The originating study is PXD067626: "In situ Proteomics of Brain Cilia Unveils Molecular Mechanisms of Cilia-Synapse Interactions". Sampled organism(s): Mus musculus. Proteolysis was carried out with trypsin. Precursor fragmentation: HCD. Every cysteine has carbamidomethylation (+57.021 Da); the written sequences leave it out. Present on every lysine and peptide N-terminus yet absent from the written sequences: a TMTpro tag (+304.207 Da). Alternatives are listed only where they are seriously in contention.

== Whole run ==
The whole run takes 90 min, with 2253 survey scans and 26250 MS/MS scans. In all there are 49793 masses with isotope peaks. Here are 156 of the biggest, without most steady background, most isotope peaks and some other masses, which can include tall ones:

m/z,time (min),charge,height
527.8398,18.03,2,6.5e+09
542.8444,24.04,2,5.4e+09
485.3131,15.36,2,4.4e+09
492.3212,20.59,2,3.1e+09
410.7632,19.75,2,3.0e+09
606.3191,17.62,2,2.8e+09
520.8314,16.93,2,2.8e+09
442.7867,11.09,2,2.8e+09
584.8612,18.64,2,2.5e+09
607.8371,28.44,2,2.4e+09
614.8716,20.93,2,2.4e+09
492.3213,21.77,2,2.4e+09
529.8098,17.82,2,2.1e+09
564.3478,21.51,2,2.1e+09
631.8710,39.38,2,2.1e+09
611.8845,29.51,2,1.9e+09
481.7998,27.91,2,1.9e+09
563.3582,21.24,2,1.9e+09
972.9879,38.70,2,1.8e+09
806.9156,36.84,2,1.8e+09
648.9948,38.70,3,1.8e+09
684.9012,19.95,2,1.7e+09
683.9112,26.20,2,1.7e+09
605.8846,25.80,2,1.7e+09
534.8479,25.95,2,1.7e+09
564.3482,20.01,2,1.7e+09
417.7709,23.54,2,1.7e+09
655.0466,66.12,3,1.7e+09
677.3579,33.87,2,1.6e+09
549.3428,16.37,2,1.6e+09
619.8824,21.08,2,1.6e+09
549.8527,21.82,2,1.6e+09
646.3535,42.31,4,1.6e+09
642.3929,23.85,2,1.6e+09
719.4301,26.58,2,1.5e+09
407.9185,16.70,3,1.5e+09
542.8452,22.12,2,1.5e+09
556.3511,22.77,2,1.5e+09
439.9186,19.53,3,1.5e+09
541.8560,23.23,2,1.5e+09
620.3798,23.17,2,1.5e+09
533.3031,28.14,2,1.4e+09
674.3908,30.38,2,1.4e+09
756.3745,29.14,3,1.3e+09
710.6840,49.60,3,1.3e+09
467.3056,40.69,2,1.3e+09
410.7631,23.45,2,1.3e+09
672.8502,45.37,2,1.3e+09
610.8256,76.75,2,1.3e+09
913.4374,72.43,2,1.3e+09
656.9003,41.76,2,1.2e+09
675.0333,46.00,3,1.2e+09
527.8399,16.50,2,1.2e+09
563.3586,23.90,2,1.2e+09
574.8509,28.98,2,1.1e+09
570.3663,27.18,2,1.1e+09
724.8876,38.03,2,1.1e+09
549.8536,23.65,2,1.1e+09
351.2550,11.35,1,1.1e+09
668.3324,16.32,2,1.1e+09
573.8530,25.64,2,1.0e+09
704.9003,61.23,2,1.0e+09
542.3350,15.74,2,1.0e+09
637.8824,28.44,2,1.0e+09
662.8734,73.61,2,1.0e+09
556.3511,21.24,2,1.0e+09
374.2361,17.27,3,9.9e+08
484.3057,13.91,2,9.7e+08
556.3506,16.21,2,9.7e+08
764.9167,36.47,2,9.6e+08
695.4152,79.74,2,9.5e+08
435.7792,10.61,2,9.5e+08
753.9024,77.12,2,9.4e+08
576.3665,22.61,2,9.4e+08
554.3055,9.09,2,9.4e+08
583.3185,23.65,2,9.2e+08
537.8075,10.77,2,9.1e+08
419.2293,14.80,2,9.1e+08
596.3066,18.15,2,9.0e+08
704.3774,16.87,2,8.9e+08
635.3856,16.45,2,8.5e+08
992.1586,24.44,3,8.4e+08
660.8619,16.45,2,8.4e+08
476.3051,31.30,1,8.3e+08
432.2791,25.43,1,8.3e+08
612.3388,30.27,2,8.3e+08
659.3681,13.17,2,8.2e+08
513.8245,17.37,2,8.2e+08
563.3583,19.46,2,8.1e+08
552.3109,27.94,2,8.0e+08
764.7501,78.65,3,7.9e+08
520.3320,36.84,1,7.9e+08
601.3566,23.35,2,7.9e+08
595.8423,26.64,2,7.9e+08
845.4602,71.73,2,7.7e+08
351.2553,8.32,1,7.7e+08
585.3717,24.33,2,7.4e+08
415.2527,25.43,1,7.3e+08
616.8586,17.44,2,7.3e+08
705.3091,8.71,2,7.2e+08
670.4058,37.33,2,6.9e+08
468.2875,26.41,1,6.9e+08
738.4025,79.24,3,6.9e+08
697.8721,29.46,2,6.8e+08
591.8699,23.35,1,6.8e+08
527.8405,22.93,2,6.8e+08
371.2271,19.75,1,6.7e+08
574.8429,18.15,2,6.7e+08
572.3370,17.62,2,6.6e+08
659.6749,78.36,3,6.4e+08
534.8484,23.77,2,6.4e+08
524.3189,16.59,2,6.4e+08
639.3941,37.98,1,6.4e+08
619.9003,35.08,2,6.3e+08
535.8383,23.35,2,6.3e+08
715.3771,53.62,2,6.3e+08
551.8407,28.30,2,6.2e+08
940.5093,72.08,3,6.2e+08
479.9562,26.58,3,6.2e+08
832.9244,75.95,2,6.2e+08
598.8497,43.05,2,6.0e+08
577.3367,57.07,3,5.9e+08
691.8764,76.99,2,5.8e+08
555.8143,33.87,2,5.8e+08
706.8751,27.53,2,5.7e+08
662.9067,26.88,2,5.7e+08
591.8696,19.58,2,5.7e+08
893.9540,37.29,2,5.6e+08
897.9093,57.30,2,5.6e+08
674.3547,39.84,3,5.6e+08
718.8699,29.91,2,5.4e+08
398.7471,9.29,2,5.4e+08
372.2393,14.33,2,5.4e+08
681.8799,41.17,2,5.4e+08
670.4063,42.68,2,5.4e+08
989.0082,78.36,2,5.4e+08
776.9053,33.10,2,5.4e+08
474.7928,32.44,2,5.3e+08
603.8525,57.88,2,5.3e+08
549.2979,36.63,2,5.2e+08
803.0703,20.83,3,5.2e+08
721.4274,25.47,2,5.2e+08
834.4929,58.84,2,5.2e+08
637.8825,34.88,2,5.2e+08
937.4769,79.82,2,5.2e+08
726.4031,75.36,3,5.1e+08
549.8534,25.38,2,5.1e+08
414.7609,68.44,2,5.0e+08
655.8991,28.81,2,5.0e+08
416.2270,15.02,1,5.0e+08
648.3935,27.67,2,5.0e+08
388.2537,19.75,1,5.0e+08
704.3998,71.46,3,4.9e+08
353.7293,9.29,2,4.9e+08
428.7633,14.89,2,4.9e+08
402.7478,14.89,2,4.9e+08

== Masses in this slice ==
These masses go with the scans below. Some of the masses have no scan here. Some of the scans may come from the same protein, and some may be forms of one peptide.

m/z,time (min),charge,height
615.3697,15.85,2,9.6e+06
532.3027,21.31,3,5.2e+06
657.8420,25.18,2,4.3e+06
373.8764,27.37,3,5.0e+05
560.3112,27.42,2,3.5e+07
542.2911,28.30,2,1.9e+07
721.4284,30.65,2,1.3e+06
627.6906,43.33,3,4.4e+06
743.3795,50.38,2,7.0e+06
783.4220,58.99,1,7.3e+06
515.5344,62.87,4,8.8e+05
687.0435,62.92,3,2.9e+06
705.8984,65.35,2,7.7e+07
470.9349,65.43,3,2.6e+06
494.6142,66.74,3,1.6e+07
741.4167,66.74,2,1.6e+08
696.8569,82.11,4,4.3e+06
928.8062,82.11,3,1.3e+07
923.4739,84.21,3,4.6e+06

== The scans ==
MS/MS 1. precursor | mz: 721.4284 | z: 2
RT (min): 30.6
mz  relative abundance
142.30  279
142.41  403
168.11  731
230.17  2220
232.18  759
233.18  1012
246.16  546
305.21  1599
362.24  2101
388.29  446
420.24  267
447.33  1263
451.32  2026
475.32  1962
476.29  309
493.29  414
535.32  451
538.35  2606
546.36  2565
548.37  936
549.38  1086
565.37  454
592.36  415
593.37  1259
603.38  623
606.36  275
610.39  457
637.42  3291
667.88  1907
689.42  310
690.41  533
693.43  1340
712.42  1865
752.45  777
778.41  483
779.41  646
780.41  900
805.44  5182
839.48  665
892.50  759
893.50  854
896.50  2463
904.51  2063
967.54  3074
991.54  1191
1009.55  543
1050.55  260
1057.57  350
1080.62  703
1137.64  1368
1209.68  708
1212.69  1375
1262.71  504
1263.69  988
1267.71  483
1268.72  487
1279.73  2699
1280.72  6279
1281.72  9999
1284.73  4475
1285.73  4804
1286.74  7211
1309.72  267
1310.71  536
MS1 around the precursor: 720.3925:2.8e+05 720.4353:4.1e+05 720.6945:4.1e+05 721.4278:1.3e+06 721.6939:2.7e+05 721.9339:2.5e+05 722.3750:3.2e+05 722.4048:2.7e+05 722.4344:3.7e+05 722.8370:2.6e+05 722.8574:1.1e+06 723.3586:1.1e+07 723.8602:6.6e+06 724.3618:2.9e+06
Interpretation: GIAGSDVSK
Certainty: almost certain
Also possible: -
From: Sodium/potassium-transporting ATPase subunit alpha-3 (Atp1a3, Q6PIC6)
Interpreted peaks:
451.32	y1+
538.35	y2+
637.42	y3+
752.45	y4+
839.48	y5+
420.24	y5++
896.50	y6+
967.54	y7+
1080.62	y8+
362.24	b1+
475.32	b2+
546.36	b3+
603.38	b4+
690.41	b5+
805.44	b6+
904.51	b7+
991.54	b8+
447.33	a2+
712.42	parent-H2O++
305.21	intact tag

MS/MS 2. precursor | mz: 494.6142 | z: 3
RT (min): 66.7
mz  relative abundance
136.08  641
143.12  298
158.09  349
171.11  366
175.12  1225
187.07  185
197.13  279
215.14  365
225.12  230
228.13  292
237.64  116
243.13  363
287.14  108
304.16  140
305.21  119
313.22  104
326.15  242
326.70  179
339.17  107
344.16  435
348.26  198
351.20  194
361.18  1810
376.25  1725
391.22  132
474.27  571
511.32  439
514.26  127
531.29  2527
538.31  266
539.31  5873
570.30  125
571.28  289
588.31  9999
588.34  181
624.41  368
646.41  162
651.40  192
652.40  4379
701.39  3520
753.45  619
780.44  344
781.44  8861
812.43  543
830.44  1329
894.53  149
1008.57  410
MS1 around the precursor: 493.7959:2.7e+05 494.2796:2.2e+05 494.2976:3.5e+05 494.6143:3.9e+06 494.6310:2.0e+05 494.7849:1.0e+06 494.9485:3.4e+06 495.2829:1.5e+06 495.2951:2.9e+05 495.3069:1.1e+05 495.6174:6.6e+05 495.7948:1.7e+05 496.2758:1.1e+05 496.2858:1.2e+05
Interpretation: AYLELGGLGER
Certainty: about even
Also possible: AYIELGGLGER (about even)
From: Sodium/potassium-transporting ATPase subunit alpha-3 (Atp1a3, Q6PIC6) (or a close relative)
Interpreted peaks (first sequence):
175.12	y1+
304.16	y2+
361.18	y3+
474.27	y4+
237.64	y4++
531.29	y5+
588.31	y6+
701.39	y7+
351.20	y7++
830.44	y8+
376.25	b1+
539.31	b2+
652.40	b3+
781.44	b4+
894.53	b5+
1008.57	b7+
158.09	y1-NH3+
287.14	y2-NH3+
344.16	y3-NH3+
514.26	y5-NH3+
570.30	y6-H2O+
571.28	y6-NH3+
812.43	y8-H2O+
348.26	a1+
511.32	a2+
624.41	a3+
753.45	a4+
143.12	internal LG-CO
171.11	internal LG
187.07	internal GE
215.14	internal LE-CO
225.12	internal LE-H2O
228.13	internal LGG
243.13	internal LE
136.08	Imm-Y
305.21	intact tag

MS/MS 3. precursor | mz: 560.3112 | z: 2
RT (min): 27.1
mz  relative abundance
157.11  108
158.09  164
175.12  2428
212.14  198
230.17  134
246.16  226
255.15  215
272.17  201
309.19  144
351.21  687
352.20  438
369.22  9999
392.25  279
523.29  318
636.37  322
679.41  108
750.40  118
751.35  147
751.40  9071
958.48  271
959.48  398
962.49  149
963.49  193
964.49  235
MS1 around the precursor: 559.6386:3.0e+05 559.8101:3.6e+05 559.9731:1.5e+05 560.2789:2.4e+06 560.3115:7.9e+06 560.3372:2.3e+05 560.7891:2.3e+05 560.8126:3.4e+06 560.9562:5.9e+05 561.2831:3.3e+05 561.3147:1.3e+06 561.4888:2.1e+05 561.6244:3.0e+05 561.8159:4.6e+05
Interpretation: SMIDPPR
Certainty: almost certain
Also possible: -
From: Sodium/potassium-transporting ATPase subunit alpha-3 (Atp1a3, Q6PIC6) (or a close relative)
Interpreted peaks:
175.12	y1+
272.17	y2+
369.22	y3+
392.25	b1+
523.29	b2+
636.37	b3+
751.40	b4+
157.11	y1-H2O+
158.09	y1-NH3+
255.15	y2-NH3+
351.21	y3-H2O+
352.20	y3-NH3+

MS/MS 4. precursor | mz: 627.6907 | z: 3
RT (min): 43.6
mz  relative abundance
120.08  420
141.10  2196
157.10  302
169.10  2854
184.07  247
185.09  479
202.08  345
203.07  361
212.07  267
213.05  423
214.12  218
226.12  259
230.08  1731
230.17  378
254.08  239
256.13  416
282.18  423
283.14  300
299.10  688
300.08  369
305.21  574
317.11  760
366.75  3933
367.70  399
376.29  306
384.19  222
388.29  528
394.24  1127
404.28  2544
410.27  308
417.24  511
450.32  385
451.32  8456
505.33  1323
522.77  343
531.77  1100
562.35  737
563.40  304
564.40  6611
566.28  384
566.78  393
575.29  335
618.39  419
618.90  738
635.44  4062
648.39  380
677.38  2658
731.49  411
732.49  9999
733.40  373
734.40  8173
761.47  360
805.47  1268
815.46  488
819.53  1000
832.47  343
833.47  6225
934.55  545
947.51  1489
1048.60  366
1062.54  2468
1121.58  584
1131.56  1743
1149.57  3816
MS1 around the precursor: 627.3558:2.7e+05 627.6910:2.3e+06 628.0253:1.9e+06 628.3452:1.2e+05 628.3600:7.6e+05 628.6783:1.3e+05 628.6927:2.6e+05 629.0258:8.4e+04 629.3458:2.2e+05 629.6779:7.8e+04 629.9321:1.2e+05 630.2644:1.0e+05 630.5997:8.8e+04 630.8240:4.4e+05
Interpretation: VTGDGVNDSPALK
Certainty: almost certain
Also possible: -
From: Sodium/potassium-transporting ATPase subunit alpha-3 (Atp1a3, Q6PIC6) (or a close relative)
Interpreted peaks:
451.32	y1+
564.40	y2+
635.44	y3+
732.49	y4+
366.75	y4++
819.53	y5+
410.27	y5++
934.55	y6+
1048.60	y7+
404.28	b1+
505.33	b2+
562.35	b3+
677.38	b4+
734.40	b5+
833.47	b6+
947.51	b7+
1062.54	b8+
1149.57	b9+
815.46	b6-H2O+
1131.56	b9-H2O+
376.29	a1+
805.47	a6+
1121.58	a9+
141.10	internal PA-CO
157.10	internal GV
169.10	internal PA
185.09	internal SP
202.08	internal ND-CO
203.07	internal DS
214.12	internal VN
230.08	internal ND
256.13	internal SPA
282.18	internal PAL
299.10	internal NDS-H2O
317.11	internal NDS
305.21	intact tag

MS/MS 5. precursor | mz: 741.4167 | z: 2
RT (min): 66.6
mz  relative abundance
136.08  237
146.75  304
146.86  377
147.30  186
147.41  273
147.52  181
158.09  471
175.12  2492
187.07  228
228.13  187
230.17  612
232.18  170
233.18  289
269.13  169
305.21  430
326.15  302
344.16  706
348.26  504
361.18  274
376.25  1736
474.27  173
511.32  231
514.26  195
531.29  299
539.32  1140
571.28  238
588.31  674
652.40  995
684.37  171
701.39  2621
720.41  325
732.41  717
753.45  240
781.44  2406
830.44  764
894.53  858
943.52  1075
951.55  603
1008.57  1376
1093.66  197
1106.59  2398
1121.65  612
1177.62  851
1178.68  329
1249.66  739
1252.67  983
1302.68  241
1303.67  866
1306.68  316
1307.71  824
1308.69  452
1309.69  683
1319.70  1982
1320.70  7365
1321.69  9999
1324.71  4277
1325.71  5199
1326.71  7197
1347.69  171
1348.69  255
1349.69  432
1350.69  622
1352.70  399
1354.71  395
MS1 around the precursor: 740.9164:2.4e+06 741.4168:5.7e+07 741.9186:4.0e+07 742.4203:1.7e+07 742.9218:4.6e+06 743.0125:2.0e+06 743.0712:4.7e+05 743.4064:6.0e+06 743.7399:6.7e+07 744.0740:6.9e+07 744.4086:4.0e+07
Interpretation: AYLELGGLGER
Certainty: about even
Also possible: AYIELGGLGER (about even)
From: Sodium/potassium-transporting ATPase subunit alpha-3 (Atp1a3, Q6PIC6) (or a close relative)
Interpreted peaks (first sequence):
175.12	y1+
361.18	y3+
474.27	y4+
531.29	y5+
588.31	y6+
701.39	y7+
830.44	y8+
943.52	y9+
1106.59	y10+
376.25	b1+
539.32	b2+
652.40	b3+
781.44	b4+
894.53	b5+
951.55	b6+
1008.57	b7+
1121.65	b8+
1178.68	b9+
1307.71	b10+
158.09	y1-NH3+
344.16	y3-NH3+
514.26	y5-NH3+
571.28	y6-NH3+
684.37	y7-NH3+
348.26	a1+
511.32	a2+
753.45	a4+
1093.66	a8+
732.41	parent-H2O++
228.13	internal LGG
136.08	Imm-Y
305.21	intact tag

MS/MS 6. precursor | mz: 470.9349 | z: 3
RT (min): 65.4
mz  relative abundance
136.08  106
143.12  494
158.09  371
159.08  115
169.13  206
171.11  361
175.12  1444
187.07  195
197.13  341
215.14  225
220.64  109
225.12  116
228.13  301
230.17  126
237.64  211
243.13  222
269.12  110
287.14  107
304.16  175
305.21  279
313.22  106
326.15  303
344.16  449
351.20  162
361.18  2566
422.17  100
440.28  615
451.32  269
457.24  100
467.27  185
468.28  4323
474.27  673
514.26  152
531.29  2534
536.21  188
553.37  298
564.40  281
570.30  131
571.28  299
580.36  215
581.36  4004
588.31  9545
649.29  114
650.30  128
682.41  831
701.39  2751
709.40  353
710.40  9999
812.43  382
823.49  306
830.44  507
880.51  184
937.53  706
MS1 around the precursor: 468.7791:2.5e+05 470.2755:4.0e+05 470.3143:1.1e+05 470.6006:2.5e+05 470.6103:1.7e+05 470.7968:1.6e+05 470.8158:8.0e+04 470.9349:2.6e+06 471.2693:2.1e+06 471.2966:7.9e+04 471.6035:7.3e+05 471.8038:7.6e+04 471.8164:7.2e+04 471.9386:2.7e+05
Interpretation: YLELGGLGER
Certainty: about even
Also possible: YIELGGLGER (about even)
From: Sodium/potassium-transporting ATPase subunit alpha-3 (Atp1a3, Q6PIC6) (or a close relative)
Interpreted peaks (first sequence):
175.12	y1+
304.16	y2+
361.18	y3+
474.27	y4+
237.64	y4++
531.29	y5+
588.31	y6+
701.39	y7+
351.20	y7++
830.44	y8+
468.28	b1+
581.36	b2+
710.40	b3+
823.49	b4+
880.51	b5+
937.53	b6+
158.09	y1-NH3+
287.14	y2-NH3+
344.16	y3-NH3+
457.24	y4-NH3+
514.26	y5-NH3+
570.30	y6-H2O+
571.28	y6-NH3+
812.43	y8-H2O+
440.28	a1+
553.37	a2+
682.41	a3+
143.12	internal LG-CO
159.08	internal GE-CO
171.11	internal LG
187.07	internal GE
215.14	internal LE-CO
225.12	internal LE-H2O
228.13	internal LGG
243.13	internal LE
136.08	Imm-Y
305.21	intact tag

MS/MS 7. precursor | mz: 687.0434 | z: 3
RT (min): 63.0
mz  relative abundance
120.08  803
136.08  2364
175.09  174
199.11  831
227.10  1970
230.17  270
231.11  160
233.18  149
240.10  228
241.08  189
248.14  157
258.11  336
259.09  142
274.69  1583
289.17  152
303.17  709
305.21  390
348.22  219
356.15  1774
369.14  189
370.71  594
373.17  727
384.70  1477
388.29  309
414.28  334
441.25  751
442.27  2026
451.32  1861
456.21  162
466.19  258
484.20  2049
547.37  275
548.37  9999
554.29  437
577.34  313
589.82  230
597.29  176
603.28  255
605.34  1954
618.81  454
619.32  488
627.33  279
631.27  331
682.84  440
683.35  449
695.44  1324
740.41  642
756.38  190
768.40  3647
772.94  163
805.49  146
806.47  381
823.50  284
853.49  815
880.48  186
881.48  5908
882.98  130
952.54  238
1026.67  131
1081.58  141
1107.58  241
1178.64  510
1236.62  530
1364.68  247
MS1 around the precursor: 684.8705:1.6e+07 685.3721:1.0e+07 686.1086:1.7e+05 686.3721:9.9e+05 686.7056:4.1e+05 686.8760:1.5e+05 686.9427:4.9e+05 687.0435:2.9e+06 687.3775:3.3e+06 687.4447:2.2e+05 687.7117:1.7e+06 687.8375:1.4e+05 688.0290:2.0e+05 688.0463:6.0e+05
Interpretation: HYYLPEEQFPK
Certainty: almost certain
Also possible: -
From: Sodium/potassium-transporting ATPase subunit alpha-3 (Atp1a3, Q6PIC6)
Interpreted peaks:
451.32	y1+
548.37	y2+
274.69	y2++
695.44	y3+
348.22	y3++
823.50	y4+
952.54	y5+
1081.58	y6+
1178.64	y7+
589.82	y7++
442.27	b1+
605.34	b2+
303.17	b2++
768.40	b3+
384.70	b3++
881.48	b4+
441.25	b4++
1107.58	b6+
554.29	b6++
1236.62	b7+
618.81	b7++
1364.68	b8+
682.84	b8++
756.38	b9++
805.49	y4-H2O+
806.47	y4-NH3+
414.28	a1+
577.34	a2+
740.41	a3+
853.49	a4+
199.11	internal PE-CO
227.10	internal PE
240.10	internal EQ-H2O
241.08	internal EE-H2O
258.11	internal EQ
259.09	internal EE
356.15	internal PEE
484.20	internal PEEQ
631.27	internal PEEQF
120.08	Imm-F
136.08	Imm-Y
305.21	intact tag
619.32	b7++ isotope
683.35	b8++ isotope

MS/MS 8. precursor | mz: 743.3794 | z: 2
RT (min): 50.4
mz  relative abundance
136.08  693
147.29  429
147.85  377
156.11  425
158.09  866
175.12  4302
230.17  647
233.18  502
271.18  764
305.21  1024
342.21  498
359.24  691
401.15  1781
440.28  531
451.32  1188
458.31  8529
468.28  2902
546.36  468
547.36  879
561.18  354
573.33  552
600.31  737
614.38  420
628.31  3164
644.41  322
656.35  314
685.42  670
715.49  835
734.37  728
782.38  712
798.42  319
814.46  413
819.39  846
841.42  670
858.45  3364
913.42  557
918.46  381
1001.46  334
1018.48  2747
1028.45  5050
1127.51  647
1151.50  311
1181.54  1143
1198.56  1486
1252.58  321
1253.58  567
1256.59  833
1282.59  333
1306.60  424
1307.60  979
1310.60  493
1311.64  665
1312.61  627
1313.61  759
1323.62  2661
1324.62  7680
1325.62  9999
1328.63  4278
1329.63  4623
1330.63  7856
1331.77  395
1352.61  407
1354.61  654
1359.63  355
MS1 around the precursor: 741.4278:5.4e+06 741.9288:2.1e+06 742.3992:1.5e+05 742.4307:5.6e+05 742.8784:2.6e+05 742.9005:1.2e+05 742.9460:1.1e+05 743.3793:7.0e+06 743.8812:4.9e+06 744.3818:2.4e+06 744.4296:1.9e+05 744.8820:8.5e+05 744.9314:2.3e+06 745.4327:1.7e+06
Interpretation: YCPGMDVALR
Certainty: almost certain
Also possible: -
From: Sodium/potassium-transporting ATPase subunit alpha-3 (Atp1a3, Q6PIC6)
Interpreted peaks:
175.12	y1+
359.24	y3+
458.31	y4+
573.33	y5+
858.45	y8+
1018.48	y9+
468.28	b1+
628.31	b2+
782.38	b4+
913.42	b5+
1028.45	b6+
1127.51	b7+
1198.56	b8+
1311.64	b9+
158.09	y1-NH3+
271.18	y2-NH3+
342.21	y3-NH3+
841.42	y8-NH3+
440.28	a1+
600.31	a2+
734.37	parent-H2O++
401.15	internal PGMD
136.08	Imm-Y
305.21	intact tag

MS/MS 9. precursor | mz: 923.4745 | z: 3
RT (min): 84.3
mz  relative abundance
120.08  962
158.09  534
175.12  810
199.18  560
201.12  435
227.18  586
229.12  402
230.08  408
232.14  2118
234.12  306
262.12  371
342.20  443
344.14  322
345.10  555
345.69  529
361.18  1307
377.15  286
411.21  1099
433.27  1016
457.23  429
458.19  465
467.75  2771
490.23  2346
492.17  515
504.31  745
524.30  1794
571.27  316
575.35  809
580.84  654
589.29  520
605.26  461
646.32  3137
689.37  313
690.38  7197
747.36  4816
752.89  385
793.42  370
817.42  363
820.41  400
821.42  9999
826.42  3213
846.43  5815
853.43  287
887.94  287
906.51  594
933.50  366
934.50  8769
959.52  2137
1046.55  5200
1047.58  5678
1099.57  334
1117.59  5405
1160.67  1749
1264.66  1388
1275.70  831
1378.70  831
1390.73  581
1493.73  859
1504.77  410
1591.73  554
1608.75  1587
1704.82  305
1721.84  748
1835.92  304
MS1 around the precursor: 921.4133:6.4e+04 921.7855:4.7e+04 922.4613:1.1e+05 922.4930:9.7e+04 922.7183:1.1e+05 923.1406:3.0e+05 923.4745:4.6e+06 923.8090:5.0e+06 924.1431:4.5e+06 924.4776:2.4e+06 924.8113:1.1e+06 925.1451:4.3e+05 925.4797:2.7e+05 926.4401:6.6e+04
Interpretation: QAADMILLDDNFASIVTGVEEGR
Certainty: almost certain
Also possible: -
From: Sodium/potassium-transporting ATPase subunit alpha-3 (Atp1a3, Q6PIC6) (or a close relative)
Interpreted peaks:
175.12	y1+
232.14	y2+
361.18	y3+
490.23	y4+
589.29	y5+
646.32	y6+
747.36	y7+
846.43	y8+
959.52	y9+
1046.55	y10+
1117.59	y11+
1264.66	y12+
1378.70	y13+
1493.73	y14+
1608.75	y15+
1721.84	y16+
433.27	b1+
504.31	b2+
575.35	b3+
690.38	b4+
821.42	b5+
934.50	b6+
1047.58	b7+
1160.67	b8+
1275.70	b9+
1390.73	b10+
1504.77	b11+
158.09	y1-NH3+
1099.57	y11-H2O+
1591.73	y15-NH3+
1704.82	y16-NH3+
793.42	a5+
906.51	a6+
199.18	internal IL-CO
201.12	internal SI
227.18	internal IL
229.12	internal LD
230.08	internal DN
234.12	internal NF-CO
262.12	internal NF
342.20	internal LLD
344.14	internal LDD
345.10	internal DDN
377.15	internal DNF
457.23	internal LLDD
458.19	internal LDDN
492.17	internal DDNF
120.08	Imm-F

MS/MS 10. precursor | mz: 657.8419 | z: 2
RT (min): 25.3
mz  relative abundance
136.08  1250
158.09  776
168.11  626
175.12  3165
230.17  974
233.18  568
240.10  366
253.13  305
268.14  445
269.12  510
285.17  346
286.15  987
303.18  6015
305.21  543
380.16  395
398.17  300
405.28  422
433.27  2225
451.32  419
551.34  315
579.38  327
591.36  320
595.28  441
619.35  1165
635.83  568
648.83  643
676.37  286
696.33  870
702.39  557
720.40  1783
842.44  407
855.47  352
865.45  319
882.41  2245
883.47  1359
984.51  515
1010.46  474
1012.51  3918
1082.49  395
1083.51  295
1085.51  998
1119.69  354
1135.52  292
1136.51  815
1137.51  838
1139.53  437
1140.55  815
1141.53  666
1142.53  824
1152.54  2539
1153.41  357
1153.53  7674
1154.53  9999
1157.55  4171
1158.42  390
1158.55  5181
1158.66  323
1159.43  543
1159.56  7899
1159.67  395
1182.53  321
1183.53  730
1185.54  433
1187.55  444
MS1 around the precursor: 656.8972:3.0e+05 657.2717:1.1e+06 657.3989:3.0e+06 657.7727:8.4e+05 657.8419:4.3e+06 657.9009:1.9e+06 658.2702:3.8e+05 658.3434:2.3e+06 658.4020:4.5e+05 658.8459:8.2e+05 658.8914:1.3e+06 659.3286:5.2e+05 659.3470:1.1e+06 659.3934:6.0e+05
Interpretation: QWTYEQR
Certainty: almost certain
Also possible: -
From: Sodium/potassium-transporting ATPase subunit alpha-3 (Atp1a3, Q6PIC6) (or a close relative)
Interpreted peaks:
175.12	y1+
303.18	y2+
595.28	y4+
696.33	y5+
882.41	y6+
433.27	b1+
619.35	b2+
720.40	b3+
883.47	b4+
1012.51	b5+
158.09	y1-NH3+
285.17	y2-H2O+
286.15	y2-NH3+
702.39	b3-H2O+
865.45	b4-H2O+
405.28	a1+
591.36	a2+
855.47	a4+
984.51	a5+
648.83	parent-H2O++
136.08	Imm-Y
305.21	intact tag

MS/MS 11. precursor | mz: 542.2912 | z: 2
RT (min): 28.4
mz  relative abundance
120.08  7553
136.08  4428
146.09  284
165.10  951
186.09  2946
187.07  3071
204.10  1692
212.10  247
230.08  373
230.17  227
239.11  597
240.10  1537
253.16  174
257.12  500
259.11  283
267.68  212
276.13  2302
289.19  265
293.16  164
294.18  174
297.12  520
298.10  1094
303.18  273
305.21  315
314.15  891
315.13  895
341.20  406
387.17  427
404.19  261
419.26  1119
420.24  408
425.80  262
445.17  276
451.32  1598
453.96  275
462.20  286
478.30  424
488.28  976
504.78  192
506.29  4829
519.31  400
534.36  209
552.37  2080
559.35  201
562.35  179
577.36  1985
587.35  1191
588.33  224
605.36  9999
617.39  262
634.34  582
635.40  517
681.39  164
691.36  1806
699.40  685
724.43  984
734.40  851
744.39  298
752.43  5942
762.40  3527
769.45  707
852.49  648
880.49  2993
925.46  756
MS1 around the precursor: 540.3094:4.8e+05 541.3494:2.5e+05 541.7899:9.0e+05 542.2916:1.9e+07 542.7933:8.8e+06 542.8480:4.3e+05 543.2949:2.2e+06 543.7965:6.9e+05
Interpretation: NSVFQQG
Certainty: almost certain
Also possible: -
From: Sodium/potassium-transporting ATPase subunit alpha-3 (Atp1a3, Q6PIC6) (or a close relative)
Interpreted peaks:
204.10	y2+
419.26	b1+
506.29	b2+
605.36	b3+
752.43	b4+
880.49	b5+
186.09	y2-H2O+
187.07	y2-NH3+
314.15	y3-H2O+
315.13	y3-NH3+
462.20	y4-NH3+
488.28	b2-H2O+
587.35	b3-H2O+
588.33	b3-NH3+
478.30	a2+
577.36	a3+
724.43	a4+
852.49	a5+
257.12	internal QQ
276.13	internal FQ
404.19	internal FQQ
120.08	Imm-F
305.21	intact tag

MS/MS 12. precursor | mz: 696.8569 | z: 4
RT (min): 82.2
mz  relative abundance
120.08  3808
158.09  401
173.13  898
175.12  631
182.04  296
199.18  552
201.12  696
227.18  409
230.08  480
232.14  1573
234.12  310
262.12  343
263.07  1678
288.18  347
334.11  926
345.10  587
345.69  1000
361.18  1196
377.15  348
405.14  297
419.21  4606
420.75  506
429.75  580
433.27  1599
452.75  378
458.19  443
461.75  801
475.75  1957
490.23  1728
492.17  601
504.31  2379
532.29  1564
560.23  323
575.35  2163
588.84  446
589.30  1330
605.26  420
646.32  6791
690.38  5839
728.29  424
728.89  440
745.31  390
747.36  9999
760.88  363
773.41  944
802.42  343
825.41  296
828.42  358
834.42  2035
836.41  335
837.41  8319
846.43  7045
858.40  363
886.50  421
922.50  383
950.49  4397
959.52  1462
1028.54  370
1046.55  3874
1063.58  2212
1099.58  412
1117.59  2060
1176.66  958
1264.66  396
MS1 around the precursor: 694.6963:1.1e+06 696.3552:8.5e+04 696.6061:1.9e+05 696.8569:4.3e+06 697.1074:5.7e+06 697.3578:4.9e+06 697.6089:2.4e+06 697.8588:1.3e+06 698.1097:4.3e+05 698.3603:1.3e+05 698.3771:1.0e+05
Compared with scan 9, the neutral mass is about 16.00 Da heavier. The peaks in common include scan 9's y5+, y6+, y7+, y8+, y9+, y10+, y11+ and y12+. Moved by the same mass: that scan's b5+ to 837.41, b6+ to 950.49, b7+ to 1063.58, b8+ to 1176.66.
Interpretation: QAADM(+15.99)ILLDDNFASIVTGVEEGR
Certainty: almost certain
Also possible: -
From: Sodium/potassium-transporting ATPase subunit alpha-3 (Atp1a3, Q6PIC6) (or a close relative)
Interpreted peaks:
175.12	y1+
232.14	y2+
361.18	y3+
490.23	y4+
589.30	y5+
646.32	y6+
747.36	y7+
846.43	y8+
959.52	y9+
1046.55	y10+
1117.59	y11+
1264.66	y12+
433.27	b1+
504.31	b2+
575.35	b3+
690.38	b4+
837.41	b5+
950.49	b6+
1063.58	b7+
1176.66	b8+
158.09	y1-NH3+
828.42	y8-H2O+
1028.54	y10-H2O+
1099.58	y11-H2O+
773.41	b5-CH4SO+
886.50	b6-CH4SO+
922.50	a6+
173.13	internal SI-CO
199.18	internal IL-CO
201.12	internal SI
227.18	internal IL
230.08	internal DN
234.12	internal NF-CO
262.12	internal NF
263.07	internal DM(+15.99)
334.11	internal ADM(+15.99)
345.10	internal DDN
377.15	internal DNF
405.14	internal AADM(+15.99)
458.19	internal LDDN
492.17	internal DDNF
120.08	Imm-F

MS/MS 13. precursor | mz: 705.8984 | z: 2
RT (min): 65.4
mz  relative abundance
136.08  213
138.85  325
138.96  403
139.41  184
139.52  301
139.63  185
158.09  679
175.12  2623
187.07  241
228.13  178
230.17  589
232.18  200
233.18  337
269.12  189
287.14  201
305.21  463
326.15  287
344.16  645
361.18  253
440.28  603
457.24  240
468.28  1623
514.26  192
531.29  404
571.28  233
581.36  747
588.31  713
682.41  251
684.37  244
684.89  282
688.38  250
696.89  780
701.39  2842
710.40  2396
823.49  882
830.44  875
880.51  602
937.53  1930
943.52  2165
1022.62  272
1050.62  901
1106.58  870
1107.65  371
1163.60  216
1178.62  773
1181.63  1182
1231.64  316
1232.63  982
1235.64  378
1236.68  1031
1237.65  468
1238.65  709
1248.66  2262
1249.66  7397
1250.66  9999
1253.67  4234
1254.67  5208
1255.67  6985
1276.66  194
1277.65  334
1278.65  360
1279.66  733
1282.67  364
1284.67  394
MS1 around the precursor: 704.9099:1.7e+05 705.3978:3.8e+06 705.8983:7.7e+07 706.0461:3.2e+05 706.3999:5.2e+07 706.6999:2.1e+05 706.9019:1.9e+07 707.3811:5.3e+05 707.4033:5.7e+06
Interpretation: YLELGGLGER
Certainty: about even
Also possible: YIELGGLGER (about even)
From: Sodium/potassium-transporting ATPase subunit alpha-3 (Atp1a3, Q6PIC6) (or a close relative)
Interpreted peaks (first sequence):
175.12	y1+
361.18	y3+
531.29	y5+
588.31	y6+
701.39	y7+
830.44	y8+
943.52	y9+
468.28	b1+
581.36	b2+
710.40	b3+
823.49	b4+
880.51	b5+
937.53	b6+
1050.62	b7+
1107.65	b8+
1236.68	b9+
158.09	y1-NH3+
287.14	y2-NH3+
344.16	y3-NH3+
457.24	y4-NH3+
514.26	y5-NH3+
571.28	y6-NH3+
684.37	y7-NH3+
440.28	a1+
682.41	a3+
1022.62	a7+
696.89	parent-H2O++
228.13	internal LGG
136.08	Imm-Y
305.21	intact tag

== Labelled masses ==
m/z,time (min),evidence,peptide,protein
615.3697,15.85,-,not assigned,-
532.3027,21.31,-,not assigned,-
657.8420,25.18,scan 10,QWTYEQR,Atp1a3 (or a close relative)
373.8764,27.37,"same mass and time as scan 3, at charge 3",SMIDPPR,Atp1a3 (or a close relative)
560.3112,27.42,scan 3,SMIDPPR,Atp1a3 (or a close relative)
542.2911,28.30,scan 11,NSVFQQG,Atp1a3 (or a close relative)
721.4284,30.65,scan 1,GIAGSDVSK,Atp1a3
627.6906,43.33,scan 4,VTGDGVNDSPALK,Atp1a3 (or a close relative)
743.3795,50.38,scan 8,YCPGMDVALR,Atp1a3
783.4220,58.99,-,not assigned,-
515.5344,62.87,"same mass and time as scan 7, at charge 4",HYYLPEEQFPK,Atp1a3
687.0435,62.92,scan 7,HYYLPEEQFPK,Atp1a3
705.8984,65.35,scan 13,YLELGGLGER (I or L uncertain),Atp1a3 (or a close relative)
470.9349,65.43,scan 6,YLELGGLGER (I or L uncertain),Atp1a3 (or a close relative)
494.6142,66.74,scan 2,AYLELGGLGER (I or L uncertain),Atp1a3 (or a close relative)
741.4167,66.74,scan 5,AYLELGGLGER (I or L uncertain),Atp1a3 (or a close relative)
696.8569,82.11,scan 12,QAADM(+15.99)ILLDDNFASIVTGVEEGR,Atp1a3 (or a close relative)
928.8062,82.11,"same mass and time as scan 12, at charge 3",QAADM(+15.99)ILLDDNFASIVTGVEEGR,Atp1a3 (or a close relative)
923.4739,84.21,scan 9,QAADMILLDDNFASIVTGVEEGR,Atp1a3 (or a close relative)

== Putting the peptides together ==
- Scans 1, 2, 3, 4, 5, 6, 7, 8, 9, 10, 11, 12 and 13: 10 peptides of Sodium/potassium-transporting ATPase subunit alpha-3 (Atp1a3, Q6PIC6). These scans cover residues 531-541, 547-557, 580-586, 704-716, 725-756, 895-901, 932-938 and 960-969 of its 1013 residues. 7 of the peptides could also come from a close relative.